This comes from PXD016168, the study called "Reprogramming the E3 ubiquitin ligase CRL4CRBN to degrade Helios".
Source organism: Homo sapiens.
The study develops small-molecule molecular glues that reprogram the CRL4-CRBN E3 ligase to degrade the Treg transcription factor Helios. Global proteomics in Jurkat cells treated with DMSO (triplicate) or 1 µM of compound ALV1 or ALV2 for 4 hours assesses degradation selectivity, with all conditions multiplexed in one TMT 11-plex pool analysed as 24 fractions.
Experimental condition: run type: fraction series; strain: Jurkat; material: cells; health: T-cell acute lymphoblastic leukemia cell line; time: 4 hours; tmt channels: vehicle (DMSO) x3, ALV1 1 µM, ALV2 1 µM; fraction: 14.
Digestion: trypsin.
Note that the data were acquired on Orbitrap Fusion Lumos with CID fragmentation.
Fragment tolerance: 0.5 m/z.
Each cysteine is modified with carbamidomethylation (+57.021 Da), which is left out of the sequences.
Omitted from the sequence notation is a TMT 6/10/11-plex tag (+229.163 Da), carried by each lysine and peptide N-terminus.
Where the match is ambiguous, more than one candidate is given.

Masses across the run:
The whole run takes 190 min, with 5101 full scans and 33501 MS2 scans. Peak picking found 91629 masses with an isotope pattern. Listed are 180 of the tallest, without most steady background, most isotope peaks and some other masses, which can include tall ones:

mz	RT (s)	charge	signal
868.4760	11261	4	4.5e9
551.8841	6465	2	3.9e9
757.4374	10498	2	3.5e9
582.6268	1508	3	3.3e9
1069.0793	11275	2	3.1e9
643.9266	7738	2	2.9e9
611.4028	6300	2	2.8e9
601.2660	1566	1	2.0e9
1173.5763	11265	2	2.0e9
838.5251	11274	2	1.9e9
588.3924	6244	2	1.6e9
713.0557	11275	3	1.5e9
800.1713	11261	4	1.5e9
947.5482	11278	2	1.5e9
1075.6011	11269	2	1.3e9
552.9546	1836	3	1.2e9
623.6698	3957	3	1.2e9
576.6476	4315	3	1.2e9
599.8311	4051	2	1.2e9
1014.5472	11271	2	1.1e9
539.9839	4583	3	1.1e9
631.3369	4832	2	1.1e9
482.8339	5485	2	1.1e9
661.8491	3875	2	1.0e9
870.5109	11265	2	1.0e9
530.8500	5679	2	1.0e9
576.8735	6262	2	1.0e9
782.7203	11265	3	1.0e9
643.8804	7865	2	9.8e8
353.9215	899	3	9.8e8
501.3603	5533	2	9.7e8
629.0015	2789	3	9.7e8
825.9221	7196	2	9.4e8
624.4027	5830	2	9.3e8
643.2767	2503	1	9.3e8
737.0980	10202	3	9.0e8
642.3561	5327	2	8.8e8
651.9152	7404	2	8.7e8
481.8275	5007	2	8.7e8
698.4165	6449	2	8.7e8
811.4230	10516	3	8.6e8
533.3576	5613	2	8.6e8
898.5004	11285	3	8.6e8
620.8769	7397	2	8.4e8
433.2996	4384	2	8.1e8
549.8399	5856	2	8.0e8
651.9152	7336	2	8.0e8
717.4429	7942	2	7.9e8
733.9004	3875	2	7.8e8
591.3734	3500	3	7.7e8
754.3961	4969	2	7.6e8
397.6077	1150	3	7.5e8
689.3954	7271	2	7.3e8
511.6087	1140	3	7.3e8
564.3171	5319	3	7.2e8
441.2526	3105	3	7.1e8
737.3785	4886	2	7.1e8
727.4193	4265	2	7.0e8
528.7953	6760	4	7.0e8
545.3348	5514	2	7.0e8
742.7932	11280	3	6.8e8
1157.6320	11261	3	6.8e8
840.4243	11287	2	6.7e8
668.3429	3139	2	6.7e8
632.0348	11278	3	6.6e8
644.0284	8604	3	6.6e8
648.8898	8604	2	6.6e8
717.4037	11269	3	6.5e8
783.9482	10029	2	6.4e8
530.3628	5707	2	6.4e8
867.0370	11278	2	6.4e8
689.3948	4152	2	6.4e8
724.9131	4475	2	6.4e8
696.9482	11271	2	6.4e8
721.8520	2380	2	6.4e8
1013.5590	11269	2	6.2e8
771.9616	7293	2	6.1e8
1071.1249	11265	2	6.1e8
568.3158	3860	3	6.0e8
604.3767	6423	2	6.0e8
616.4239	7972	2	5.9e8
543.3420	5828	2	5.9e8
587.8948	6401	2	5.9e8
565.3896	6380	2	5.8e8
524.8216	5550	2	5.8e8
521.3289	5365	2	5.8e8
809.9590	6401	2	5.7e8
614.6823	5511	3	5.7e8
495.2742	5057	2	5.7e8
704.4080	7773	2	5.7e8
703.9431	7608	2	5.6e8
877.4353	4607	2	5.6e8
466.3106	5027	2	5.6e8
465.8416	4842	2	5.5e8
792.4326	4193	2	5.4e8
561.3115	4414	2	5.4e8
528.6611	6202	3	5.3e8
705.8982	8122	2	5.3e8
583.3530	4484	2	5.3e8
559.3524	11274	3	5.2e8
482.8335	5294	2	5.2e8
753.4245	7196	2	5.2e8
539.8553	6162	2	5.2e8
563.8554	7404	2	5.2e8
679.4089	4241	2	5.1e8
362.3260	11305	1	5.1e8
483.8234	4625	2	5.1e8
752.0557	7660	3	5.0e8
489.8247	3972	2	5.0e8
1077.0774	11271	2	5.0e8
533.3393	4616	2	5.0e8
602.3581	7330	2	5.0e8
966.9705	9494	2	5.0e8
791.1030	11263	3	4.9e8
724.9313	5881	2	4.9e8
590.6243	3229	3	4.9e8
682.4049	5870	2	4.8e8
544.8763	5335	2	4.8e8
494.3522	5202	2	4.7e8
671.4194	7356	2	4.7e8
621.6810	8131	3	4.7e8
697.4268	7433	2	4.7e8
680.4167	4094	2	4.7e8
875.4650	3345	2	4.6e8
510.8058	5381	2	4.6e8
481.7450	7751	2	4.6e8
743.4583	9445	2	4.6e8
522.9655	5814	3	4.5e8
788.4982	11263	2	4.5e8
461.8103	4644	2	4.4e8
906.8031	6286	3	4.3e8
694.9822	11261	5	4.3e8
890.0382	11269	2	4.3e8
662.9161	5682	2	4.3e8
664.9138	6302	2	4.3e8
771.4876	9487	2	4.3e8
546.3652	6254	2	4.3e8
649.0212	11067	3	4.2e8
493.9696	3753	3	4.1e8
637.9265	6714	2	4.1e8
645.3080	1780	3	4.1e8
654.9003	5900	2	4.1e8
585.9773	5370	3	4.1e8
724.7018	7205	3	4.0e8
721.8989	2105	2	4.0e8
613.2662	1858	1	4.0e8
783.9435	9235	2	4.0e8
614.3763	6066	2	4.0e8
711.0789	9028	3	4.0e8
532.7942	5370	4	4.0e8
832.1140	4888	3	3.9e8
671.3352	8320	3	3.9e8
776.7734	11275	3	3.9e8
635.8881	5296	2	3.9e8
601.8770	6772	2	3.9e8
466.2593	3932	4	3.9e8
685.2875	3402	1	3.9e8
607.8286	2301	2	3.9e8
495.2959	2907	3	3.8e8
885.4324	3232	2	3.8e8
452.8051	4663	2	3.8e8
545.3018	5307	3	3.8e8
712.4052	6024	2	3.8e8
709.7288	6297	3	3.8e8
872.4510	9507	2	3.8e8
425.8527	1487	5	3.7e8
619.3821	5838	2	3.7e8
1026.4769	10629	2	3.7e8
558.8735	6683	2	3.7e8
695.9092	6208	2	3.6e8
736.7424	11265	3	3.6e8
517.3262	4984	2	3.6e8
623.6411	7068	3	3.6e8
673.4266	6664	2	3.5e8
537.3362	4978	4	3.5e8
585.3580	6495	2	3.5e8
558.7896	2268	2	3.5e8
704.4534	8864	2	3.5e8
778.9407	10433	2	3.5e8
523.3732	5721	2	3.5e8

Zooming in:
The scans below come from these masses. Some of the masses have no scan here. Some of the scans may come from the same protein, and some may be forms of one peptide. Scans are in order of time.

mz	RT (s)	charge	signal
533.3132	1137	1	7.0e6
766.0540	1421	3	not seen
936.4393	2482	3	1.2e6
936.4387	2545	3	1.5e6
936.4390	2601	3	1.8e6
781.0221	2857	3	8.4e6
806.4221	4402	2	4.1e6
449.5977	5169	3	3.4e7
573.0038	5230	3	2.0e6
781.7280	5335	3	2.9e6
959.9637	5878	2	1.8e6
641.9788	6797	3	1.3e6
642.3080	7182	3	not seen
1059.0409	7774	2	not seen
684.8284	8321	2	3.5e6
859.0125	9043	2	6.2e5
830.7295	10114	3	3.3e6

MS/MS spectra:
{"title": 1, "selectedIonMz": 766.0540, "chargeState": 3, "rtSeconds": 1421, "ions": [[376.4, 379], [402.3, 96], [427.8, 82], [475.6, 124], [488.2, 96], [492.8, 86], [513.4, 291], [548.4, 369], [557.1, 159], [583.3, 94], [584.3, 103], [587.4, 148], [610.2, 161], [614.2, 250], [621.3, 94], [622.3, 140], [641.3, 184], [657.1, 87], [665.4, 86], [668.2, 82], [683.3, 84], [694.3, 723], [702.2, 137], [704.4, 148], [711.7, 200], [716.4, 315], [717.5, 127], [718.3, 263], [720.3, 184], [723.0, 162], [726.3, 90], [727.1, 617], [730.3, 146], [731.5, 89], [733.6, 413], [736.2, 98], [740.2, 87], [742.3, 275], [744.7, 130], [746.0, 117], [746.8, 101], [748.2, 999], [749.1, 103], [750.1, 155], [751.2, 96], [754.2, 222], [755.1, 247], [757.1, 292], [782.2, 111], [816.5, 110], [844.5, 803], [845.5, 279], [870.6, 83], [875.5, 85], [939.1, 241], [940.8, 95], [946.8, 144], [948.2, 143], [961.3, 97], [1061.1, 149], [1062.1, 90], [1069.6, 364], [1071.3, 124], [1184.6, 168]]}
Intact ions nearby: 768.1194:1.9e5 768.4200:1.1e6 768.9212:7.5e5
Peptide call: GNWEQPQN(deam)QNQTQHK
How sure: 0.80
Other candidates: GNWEQPQNQ(deam)NQTQHK [0.05]
Localization is not certain.
Peak annotations (best match):
mz,ion
376.4,y1
513.4,y2
557.1,y7++
587.4,b3
641.3,y3
657.1,b9++
716.4,b4
717.5,b4 isotope
727.1,y10++
742.3,y4
844.5,b5
845.5,b5 isotope
870.6,y5
961.3,b14++
1069.6,b7
1184.6,b8

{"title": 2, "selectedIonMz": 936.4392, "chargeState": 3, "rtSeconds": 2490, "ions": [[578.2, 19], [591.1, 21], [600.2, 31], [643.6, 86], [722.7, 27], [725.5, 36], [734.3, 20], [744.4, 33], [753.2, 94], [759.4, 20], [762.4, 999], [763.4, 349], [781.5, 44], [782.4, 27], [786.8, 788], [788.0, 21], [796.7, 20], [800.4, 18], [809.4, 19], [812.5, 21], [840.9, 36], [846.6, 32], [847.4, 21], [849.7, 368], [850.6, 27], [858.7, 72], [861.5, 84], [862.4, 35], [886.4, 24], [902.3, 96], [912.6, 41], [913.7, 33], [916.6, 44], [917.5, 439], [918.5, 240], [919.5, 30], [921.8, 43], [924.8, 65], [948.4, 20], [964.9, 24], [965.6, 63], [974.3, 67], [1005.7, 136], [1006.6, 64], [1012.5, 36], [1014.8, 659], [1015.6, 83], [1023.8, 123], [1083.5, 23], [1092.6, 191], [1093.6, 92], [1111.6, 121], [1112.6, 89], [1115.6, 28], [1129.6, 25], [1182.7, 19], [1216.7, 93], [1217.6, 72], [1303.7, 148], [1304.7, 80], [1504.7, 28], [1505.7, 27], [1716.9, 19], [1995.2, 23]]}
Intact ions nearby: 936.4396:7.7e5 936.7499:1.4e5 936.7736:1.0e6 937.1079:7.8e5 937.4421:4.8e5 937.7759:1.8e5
Peptide call: SPSEESAPTTSPESVSGSVPSS(fo)GSSGR
How sure: 0.25
Other candidates: SPSEESAPTTSPESVSGSVPSSGS(fo)SGR [0.25]; SPSEESAPTTSPESVSGSVPSSGSS(fo)GR [0.25]; SPSEESAPTTSPESVSGSVPS(fo)SGSSGR [0.15]
Localization is not certain.
Peak annotations (best match):
mz,ion
578.2,y6
753.2,y16++
759.4,b5
762.4,y8
763.4,y8 isotope
846.6,b6
847.4,b6 isotope
849.7,b15-H2O++
858.7,b15++
861.5,y9
862.4,y9 isotope
902.3,b16++
917.5,b7
918.5,b7 isotope
948.4,y10
974.3,b18++
1005.7,y11
1006.6,y11 isotope
1014.8,b19-H2O++
1023.8,b19++
1092.6,y12
1093.6,y12 isotope
1115.6,b9
1216.7,b10
1217.6,b10 isotope
1303.7,b11
1304.7,b11 isotope
1504.7,y16
1505.7,y16 isotope

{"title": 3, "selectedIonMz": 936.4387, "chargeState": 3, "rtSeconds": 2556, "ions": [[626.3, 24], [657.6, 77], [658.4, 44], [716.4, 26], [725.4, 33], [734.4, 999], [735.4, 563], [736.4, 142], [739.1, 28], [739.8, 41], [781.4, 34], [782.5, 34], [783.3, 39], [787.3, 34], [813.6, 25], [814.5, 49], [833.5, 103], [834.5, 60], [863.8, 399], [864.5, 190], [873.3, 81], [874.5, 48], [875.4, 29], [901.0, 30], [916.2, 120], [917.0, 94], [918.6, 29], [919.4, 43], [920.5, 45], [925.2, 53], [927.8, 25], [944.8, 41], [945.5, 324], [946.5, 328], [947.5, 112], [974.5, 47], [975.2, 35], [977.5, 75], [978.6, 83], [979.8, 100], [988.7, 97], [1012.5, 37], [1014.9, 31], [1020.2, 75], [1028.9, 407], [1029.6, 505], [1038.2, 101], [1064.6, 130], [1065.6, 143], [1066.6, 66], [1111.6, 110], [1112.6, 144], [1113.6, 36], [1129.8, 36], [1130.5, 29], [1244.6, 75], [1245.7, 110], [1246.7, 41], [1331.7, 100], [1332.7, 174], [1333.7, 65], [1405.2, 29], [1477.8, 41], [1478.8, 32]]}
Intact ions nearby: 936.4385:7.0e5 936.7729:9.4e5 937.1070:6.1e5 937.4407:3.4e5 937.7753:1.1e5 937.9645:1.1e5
Peptide call: SPS(fo)EESAPTTSPESVSGSVPSSGSSGR
How sure: 0.45
Other candidates: S(fo)PSEESAPTTSPESVSGSVPSSGSSGR [0.40]
Localization is not certain.
Peak annotations (best match):
mz,ion
716.4,y8-H2O
734.4,y8
735.4,y8 isotope
739.1,y16++
833.5,y9
834.5,y9 isotope
863.8,b15-H2O++
916.2,b16++
920.5,y10
945.5,b7
977.5,y11
1028.9,b19-H2O++
1064.6,y12
1129.8,b21++
1244.6,b10
1331.7,b11

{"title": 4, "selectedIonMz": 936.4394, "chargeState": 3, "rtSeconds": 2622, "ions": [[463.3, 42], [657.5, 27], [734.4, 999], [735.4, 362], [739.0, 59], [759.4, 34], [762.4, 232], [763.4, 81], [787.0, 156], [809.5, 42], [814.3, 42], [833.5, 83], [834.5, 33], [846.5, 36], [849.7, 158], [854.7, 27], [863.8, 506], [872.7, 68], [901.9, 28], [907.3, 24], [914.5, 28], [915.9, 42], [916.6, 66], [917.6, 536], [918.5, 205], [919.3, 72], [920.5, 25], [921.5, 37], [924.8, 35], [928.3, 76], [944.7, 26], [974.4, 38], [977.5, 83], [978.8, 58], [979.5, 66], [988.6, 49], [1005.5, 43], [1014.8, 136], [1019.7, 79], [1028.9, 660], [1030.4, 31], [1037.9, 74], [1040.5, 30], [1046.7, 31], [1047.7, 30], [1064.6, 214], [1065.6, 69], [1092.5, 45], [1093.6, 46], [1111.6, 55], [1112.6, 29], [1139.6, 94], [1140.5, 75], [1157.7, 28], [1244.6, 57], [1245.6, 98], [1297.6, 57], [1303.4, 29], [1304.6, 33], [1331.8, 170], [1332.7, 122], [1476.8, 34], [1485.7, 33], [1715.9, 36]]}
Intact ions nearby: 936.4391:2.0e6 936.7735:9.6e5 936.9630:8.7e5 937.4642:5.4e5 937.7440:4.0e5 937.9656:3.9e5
Peptide call: SPSEESAPTT(fo)SPESVSGSVPSSGSSGR
How sure: 0.35
Other candidates: SPSEESAPT(fo)TSPESVSGSVPSSGSSGR [0.35]; SPSEESAPTTS(fo)PESVSGSVPSSGSSGR [0.15]
Localization is not certain.
Peak annotations (best match):
mz,ion
463.3,y5
734.4,y8
735.4,y8 isotope
739.0,y16++
759.4,b5
833.5,y9
834.5,y9 isotope
846.5,b6
863.8,b15-H2O++
872.7,b15++
917.6,b7
918.5,b7 isotope
944.7,b17++
977.5,y11
1014.8,b8
1028.9,b19-H2O++
1046.7,y12-H2O
1064.6,y12
1065.6,y12 isotope
1244.6,b10
1331.8,b11
1332.7,b11 isotope
1476.8,y16

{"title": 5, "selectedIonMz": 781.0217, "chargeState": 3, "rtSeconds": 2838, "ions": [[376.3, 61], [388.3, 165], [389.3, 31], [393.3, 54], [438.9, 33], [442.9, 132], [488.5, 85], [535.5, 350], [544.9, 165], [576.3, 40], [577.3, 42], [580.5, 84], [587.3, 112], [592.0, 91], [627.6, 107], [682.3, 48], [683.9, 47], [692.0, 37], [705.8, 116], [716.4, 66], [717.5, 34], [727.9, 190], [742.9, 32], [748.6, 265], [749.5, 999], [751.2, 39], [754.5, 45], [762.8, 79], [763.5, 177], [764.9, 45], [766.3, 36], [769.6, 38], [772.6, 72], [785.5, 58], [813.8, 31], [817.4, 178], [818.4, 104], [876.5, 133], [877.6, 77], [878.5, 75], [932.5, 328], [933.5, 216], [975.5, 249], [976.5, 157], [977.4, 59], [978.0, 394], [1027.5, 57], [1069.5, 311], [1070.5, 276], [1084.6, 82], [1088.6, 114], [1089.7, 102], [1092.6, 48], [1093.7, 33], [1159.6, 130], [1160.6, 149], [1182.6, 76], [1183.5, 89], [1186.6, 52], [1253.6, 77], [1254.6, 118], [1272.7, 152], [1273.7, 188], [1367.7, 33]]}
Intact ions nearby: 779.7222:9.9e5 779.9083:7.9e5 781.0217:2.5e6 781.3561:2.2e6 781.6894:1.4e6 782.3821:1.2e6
Peptide call: NQDECVIALHDCN(-nh3)GDVNR
How sure: 0.70
Other candidates: -
Peak annotations:
mz,ion
388.3,y3
389.3,y3 isotope
488.5,b6++
535.5,y9++
544.9,b7++
580.5,b8++
587.3,b3
592.0,y10++
627.6,y11++
683.9,y12++
705.8,b10++
716.4,b4
717.5,b4 isotope
817.4,y7
818.4,y7 isotope
876.5,b5
877.6,b5 isotope
932.5,y8
933.5,y8 isotope
975.5,b6
976.5,b6 isotope
1069.5,y9
1088.6,b7
1159.6,b8
1182.6,y10
1253.6,y11
1272.7,b9

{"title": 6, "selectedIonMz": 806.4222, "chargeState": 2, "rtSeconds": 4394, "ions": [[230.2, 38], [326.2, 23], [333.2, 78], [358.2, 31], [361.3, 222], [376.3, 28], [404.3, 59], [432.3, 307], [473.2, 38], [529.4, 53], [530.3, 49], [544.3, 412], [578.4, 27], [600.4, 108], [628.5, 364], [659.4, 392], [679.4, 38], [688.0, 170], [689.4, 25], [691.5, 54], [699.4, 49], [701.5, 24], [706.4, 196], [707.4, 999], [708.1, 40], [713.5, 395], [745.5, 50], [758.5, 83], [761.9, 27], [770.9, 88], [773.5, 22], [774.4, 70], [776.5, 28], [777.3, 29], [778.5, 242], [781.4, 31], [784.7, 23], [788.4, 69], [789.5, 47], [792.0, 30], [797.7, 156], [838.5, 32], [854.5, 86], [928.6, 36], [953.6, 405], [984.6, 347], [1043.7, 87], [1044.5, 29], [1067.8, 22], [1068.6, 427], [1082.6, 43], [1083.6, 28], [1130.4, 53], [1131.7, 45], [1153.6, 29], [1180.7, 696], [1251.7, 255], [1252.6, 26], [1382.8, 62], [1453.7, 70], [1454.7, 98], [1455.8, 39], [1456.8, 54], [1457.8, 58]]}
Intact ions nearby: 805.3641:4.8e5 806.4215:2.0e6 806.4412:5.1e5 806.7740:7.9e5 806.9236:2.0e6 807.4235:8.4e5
Peptide call: MAPVPLDDSNRPA
How sure: 0.99
Other candidates: -
Peak annotations:
mz,ion
326.2,y3-NH3
333.2,a1
361.3,b1
404.3,a2
432.3,b2
529.4,b3
544.3,y5
600.4,a4
628.5,b4
659.4,y6
707.4,b5-H2O
713.5,b11++
774.4,y7
797.7,p-H2O++
838.5,b6
953.6,b7
984.6,y9
1068.6,b8
1180.7,y11
1251.7,y12

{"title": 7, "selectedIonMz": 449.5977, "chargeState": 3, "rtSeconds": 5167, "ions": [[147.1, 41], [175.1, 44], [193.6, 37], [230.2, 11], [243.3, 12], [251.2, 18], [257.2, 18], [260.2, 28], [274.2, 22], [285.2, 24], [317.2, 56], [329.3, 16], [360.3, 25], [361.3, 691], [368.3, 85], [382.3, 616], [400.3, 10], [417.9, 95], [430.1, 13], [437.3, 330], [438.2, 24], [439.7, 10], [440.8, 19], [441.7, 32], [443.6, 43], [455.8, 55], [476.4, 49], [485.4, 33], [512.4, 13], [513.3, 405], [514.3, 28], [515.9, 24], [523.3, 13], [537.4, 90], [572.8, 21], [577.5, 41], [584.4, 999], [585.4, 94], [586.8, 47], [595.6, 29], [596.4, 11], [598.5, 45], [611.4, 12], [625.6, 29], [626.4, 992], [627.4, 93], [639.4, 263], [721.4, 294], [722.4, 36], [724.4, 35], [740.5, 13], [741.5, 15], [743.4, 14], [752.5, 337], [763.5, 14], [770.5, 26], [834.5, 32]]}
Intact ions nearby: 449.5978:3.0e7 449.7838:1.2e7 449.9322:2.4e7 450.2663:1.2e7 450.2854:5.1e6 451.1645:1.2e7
Peptide call: SPVLHFYVR
How sure: 0.99
Other candidates: -
Peak annotations:
mz,ion
175.1,y1
274.2,y2
317.2,b1
361.3,y5++
382.3,b5++
417.9,y6++
437.3,y3
438.2,y3 isotope
455.8,b6++
485.4,a3
513.3,b3
514.3,b3 isotope
515.9,y8++
537.4,b7++
584.4,y4
585.4,y4 isotope
586.8,b8++
626.4,b4
627.4,b4 isotope
721.4,y5
722.4,y5 isotope
763.5,b5
834.5,y6

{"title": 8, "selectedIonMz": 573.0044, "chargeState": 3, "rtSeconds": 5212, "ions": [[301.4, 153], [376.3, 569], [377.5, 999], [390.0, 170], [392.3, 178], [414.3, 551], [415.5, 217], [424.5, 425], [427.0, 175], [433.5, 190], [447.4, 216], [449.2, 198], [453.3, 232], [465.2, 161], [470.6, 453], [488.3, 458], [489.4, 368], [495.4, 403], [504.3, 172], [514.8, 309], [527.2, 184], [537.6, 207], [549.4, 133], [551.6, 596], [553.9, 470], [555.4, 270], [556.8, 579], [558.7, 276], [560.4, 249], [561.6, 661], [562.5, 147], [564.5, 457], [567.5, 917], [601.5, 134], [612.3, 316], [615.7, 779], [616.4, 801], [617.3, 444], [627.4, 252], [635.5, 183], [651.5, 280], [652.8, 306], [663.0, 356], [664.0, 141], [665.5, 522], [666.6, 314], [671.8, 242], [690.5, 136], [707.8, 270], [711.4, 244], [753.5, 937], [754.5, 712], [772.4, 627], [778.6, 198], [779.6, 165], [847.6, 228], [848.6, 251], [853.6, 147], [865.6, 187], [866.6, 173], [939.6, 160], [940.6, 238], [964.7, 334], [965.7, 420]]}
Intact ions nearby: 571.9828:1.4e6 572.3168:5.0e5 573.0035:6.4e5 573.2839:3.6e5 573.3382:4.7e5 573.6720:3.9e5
Peptide call: ALPPGLSVHQALER
How sure: 0.99
Other candidates: -
Peak annotations:
mz,ion
414.3,b2
415.5,b2 isotope
424.5,b7-H2O++
427.0,y7++
433.5,b7++
470.6,y8++
488.3,y4
527.2,y9++
551.6,b9++
555.4,y10++
615.7,b10++
616.4,y5
652.8,y12++
665.5,b5
707.8,b12++
753.5,y6
772.4,b13++
778.6,b6
847.6,b7-H2O
865.6,b7
939.6,y8
964.7,b8

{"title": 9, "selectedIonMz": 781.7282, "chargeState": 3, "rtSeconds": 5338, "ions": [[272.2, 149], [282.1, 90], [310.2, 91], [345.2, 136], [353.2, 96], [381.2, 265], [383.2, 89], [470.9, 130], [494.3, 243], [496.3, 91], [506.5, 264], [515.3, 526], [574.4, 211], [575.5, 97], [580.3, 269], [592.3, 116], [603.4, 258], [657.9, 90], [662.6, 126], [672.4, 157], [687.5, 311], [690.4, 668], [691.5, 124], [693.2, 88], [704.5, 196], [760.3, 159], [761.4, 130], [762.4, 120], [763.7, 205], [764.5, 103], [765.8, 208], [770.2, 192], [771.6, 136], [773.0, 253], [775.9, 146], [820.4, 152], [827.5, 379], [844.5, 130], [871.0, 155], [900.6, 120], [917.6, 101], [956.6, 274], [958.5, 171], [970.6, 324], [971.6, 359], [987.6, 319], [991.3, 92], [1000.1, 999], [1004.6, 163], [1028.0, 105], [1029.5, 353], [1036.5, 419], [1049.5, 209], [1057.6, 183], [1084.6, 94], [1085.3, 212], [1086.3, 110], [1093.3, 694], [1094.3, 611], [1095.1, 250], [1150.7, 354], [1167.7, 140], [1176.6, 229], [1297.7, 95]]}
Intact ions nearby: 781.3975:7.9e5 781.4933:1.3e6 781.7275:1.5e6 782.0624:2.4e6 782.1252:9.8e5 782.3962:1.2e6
Peptide call: DSGNSPGNAFYSNVLYRPR
How sure: 0.99
Other candidates: -
Peak annotations:
mz,ion
272.2,y2
345.2,b1
506.5,b9-H2O++
515.3,b9++
574.4,y4-NH3
575.5,y4-NH3 isotope
603.4,b4
657.9,y10++
672.4,b5-H2O
687.5,y5-NH3
690.4,b5
691.5,b5 isotope
704.5,y5
775.9,p-H2O+++
820.4,b14++
827.5,y14++
844.5,b7
871.0,y15++
900.6,y7-NH3
917.6,y7
956.6,y17++
958.5,b8 or b16++
987.6,y8-NH3
1000.1,y18++
1004.6,y8
1029.5,b9
1036.5,b17++
1085.3,b18++
1167.7,y9
1176.6,b10

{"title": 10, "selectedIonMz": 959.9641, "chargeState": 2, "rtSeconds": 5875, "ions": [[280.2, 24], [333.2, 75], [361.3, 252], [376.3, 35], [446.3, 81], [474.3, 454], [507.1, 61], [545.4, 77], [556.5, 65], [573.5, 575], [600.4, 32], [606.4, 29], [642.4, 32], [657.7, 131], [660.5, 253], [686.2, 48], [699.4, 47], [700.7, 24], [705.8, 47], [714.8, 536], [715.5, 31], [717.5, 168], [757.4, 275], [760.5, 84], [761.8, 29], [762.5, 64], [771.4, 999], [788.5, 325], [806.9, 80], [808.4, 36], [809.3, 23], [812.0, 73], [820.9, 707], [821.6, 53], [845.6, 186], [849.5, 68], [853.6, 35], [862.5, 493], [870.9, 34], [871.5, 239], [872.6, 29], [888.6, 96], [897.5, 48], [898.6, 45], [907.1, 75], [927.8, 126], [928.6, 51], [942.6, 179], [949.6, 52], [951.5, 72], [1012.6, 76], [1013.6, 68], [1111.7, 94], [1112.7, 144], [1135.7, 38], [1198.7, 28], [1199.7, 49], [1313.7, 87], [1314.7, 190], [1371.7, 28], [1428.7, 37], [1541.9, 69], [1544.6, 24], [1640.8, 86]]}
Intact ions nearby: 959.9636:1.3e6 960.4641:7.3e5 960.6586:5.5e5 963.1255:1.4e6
Peptide call: LLCSGHDVSDGGLVTC
How sure: 0.99
Other candidates: -
Peak annotations:
mz,ion
280.2,y2
361.3,y3-H2O
474.3,y4-H2O
606.4,y6
657.7,b10++
714.8,b12++
760.5,b5
771.4,b13++
808.4,y8
809.3,y8 isotope
820.9,b14++
897.5,b6
1012.6,b7
1111.7,b8
1198.7,b9
1313.7,b10

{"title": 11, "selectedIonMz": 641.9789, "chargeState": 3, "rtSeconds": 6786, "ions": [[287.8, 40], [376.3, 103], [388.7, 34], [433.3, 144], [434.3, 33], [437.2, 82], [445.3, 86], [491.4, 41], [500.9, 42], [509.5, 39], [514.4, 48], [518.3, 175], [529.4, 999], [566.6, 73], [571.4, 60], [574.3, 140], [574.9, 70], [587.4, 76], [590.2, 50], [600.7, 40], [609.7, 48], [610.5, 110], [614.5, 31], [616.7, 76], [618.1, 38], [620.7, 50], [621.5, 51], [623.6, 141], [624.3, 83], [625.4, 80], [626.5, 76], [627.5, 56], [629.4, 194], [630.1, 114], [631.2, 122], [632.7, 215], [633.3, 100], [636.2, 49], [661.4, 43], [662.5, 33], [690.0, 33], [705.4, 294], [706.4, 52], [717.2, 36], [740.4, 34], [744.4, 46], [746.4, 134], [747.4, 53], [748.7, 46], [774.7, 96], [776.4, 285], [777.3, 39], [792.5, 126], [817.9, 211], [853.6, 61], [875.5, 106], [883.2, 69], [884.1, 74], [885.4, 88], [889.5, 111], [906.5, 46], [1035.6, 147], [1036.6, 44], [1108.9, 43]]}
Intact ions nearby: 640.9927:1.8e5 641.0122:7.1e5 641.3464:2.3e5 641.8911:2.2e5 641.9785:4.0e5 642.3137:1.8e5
Peptide call: NGLDYNELAMHFDR
How sure: 0.99
Other candidates: -
Peak annotations:
mz,ion
437.2,y3
445.3,y7++
514.4,b3
518.3,b7++
574.3,y4
574.9,b8++
610.5,b9++
629.4,b4
705.4,y5
706.4,y5 isotope
744.4,b11++
776.4,y6
777.3,y6 isotope
792.5,b5
817.9,b12++
875.5,b13++
889.5,y7
906.5,b6
1035.6,b7
1036.6,b7 isotope

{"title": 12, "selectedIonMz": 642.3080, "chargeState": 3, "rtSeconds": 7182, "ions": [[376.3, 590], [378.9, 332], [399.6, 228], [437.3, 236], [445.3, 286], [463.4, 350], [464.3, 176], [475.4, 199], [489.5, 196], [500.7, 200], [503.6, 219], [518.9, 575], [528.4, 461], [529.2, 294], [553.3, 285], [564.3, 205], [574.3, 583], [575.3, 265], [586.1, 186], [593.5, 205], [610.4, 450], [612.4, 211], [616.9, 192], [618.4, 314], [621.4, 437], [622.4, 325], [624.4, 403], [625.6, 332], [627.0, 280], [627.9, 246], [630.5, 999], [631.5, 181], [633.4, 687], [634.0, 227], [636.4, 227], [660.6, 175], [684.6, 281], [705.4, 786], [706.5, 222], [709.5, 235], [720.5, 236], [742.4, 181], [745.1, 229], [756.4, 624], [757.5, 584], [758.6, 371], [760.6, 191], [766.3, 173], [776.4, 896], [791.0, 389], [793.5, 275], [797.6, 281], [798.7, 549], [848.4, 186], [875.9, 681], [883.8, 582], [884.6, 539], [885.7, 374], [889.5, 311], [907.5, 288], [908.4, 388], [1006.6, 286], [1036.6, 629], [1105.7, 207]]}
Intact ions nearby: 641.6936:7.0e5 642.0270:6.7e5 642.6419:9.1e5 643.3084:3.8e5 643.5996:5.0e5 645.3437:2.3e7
Against scan 11, the neutral mass is about 0.99 Da heavier. Shared peaks include that scan's b13++, y3, y4, y5, y6, y7 and y7++.
Peptide call: N(deam)GLDYNELAMHFDR
How sure: 0.95
Other candidates: -
Peak annotations:
mz,ion
437.3,y3
445.3,y7++
518.9,b7++
574.3,y4
612.4,b4-H2O
630.5,b4
631.5,b4 isotope
636.4,p-H2O+++
705.4,y5
706.5,y5 isotope
745.1,b11++
776.4,y6
791.0,y13++
793.5,b5
875.9,b13++
889.5,y7
907.5,b6
1036.6,b7

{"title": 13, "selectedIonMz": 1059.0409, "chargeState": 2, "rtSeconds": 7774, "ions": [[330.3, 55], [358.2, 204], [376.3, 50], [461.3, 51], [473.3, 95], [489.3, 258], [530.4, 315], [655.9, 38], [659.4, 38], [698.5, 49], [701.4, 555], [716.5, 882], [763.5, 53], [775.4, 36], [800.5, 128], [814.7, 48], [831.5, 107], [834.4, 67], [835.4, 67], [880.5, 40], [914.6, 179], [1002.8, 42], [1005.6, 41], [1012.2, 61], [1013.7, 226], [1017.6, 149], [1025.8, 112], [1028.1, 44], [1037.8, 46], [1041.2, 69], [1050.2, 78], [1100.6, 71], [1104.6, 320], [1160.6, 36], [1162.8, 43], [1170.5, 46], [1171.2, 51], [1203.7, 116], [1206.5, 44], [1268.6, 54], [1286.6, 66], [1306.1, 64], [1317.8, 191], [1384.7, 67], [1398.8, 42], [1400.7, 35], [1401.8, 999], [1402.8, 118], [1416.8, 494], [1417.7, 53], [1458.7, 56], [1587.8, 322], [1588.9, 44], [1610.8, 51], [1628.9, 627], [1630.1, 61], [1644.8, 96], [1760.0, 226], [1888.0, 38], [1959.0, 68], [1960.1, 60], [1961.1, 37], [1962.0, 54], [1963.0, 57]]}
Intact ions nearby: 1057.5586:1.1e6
Peptide call: QMPDVNVSWDGEGPK
How sure: 0.99
Other candidates: -
Peak annotations:
mz,ion
330.3,a1
358.2,b1
376.3,y1
461.3,a2
473.3,y2
489.3,b2
530.4,y3
698.5,y5-H2O
701.4,b4
716.5,y5
800.5,b5
831.5,y6
880.5,y14++
914.6,b6
1013.7,b7
1017.6,y7
1050.2,p-H2O++
1100.6,b8
1104.6,y8
1203.7,y9
1268.6,b9-H2O
1286.6,b9
1317.8,y10
1384.7,b10-NH3
1398.8,y11-H2O
1401.8,b10
1402.8,b10 isotope
1416.8,y11
1417.7,y11 isotope
1458.7,b11
1587.8,b12
1588.9,b12 isotope
1628.9,y13
1630.1,y13 isotope
1644.8,b13
1760.0,y14

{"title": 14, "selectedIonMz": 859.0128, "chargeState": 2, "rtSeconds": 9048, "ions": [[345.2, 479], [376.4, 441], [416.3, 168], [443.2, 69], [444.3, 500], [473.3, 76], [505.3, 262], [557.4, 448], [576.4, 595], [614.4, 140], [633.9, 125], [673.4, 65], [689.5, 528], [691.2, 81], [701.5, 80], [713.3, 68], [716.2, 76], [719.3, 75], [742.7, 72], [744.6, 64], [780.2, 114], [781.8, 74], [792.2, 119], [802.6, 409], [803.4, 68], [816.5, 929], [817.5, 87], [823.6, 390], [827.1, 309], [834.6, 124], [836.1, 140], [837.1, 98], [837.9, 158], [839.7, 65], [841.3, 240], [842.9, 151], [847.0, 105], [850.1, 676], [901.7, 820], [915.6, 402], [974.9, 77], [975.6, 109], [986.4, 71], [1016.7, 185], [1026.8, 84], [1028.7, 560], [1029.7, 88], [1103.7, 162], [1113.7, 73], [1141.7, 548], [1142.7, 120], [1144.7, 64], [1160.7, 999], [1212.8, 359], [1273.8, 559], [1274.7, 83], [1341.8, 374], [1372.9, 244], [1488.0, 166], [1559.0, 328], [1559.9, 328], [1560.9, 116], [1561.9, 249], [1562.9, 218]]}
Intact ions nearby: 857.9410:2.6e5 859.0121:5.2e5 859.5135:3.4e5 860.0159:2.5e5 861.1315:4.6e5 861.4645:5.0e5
Peptide call: DVIGSDVLLAEK
How sure: 0.99
Other candidates: -
Peak annotations:
mz,ion
345.2,b1
376.4,y1
416.3,a2
444.3,b2
505.3,y2
557.4,b3
576.4,y3
614.4,b4
673.4,a5
689.5,y4
701.5,b5
802.6,y5
803.4,y5 isotope
816.5,b6
817.5,b6 isotope
850.1,p-H2O++
901.7,y6
915.6,b7
1016.7,y7
1028.7,b8
1029.7,b8 isotope
1103.7,y8
1113.7,a9
1141.7,b9
1142.7,b9 isotope
1160.7,y9
1212.8,b10
1273.8,y10
1274.7,y10 isotope
1341.8,b11
1372.9,y11

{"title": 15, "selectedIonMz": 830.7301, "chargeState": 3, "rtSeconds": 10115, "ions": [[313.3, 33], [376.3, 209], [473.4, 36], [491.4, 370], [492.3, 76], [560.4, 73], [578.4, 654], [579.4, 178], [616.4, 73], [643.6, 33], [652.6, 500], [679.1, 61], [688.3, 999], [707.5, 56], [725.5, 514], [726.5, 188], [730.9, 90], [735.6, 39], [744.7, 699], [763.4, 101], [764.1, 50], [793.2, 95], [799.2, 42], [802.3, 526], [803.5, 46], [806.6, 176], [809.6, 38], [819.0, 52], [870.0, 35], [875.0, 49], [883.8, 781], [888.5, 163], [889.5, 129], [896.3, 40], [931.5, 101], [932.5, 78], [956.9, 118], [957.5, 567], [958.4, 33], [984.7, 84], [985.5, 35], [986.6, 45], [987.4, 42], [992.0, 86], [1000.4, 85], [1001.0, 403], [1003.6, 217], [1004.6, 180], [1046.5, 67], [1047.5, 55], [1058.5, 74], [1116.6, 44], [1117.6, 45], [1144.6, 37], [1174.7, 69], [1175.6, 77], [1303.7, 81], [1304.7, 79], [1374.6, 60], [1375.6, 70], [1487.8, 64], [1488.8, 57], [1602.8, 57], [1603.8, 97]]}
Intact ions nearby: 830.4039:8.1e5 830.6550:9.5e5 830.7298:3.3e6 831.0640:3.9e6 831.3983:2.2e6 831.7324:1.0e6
Peptide call: AEGEWEDQEALDYFSDK
How sure: 0.99
Other candidates: -
Peak annotations:
mz,ion
376.3,y1
473.4,y2-H2O
491.4,y2
492.3,y2 isotope
560.4,y3-H2O
578.4,y3
579.4,y3 isotope
616.4,b4
652.6,b9++
688.3,b10++
707.5,y4-H2O
725.5,y4
726.5,y4 isotope
744.7,b11++
793.2,b12-H2O++
802.3,b12++
883.8,b13++
888.5,y5
931.5,b6
956.9,b14++
1000.4,b15++
1003.6,y6
1046.5,b7
1047.5,b7 isotope
1116.6,y7
1174.7,b8
1303.7,b9
1304.7,b9 isotope
1374.6,b10
1487.8,b11
1488.8,b11 isotope
1602.8,b12

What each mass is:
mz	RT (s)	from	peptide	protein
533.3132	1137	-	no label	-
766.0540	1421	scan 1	GNWEQPQN(deam)QNQTQHK (site uncertain)	UBAP2L
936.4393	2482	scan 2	SPSEESAPTTSPESVSGSVPSS(fo)GSSGR (site uncertain)	RAD23A
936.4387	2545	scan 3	SPS(fo)EESAPTTSPESVSGSVPSSGSSGR (site uncertain)	RAD23A
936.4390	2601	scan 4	SPSEESAPTT(fo)SPESVSGSVPSSGSSGR (site uncertain)	RAD23A
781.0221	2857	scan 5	NQDECVIALHDCN(-nh3)GDVNR (uncertain)	UBAP2L, if the peptide is right
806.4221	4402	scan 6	MAPVPLDDSNRPA	BCLAF1
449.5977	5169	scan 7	SPVLHFYVR	PFAS
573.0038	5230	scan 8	ALPPGLSVHQALER	PFAS
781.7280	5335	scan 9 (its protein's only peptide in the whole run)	DSGNSPGNAFYSNVLYRPR	TMIGD2 (rests on one peptide)
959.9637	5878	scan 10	LLCSGHDVSDGGLVTC	PFAS
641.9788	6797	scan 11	NGLDYNELAMHFDR	TBC1D25
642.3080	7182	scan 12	N(deam)GLDYNELAMHFDR	TBC1D25
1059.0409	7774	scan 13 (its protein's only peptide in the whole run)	QMPDVNVSWDGEGPK	PDHX (rests on one peptide)
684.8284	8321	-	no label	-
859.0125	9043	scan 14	DVIGSDVLLAEK	TBC1D25
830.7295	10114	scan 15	AEGEWEDQEALDYFSDK	BCLAF1

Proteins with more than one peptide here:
- Scans 6 and 15: 2 peptides of Bcl-2-associated transcription factor 1 (BCLAF1, Q9NYF8). These scans cover residues 371-387 and 551-563 of its 920 residues.
- Scans 7, 8 and 10: 3 peptides of Phosphoribosylformylglycinamidine synthase (PFAS, O15067). These scans cover residues 2-10, 654-667 and 903-918 of its 1338 residues.
- Scans 11, 12 and 14: 2 peptides of TBC1 domain family member 25 (TBC1D25, Q3MII6). These scans cover residues 143-154 and 636-649 of its 688 residues.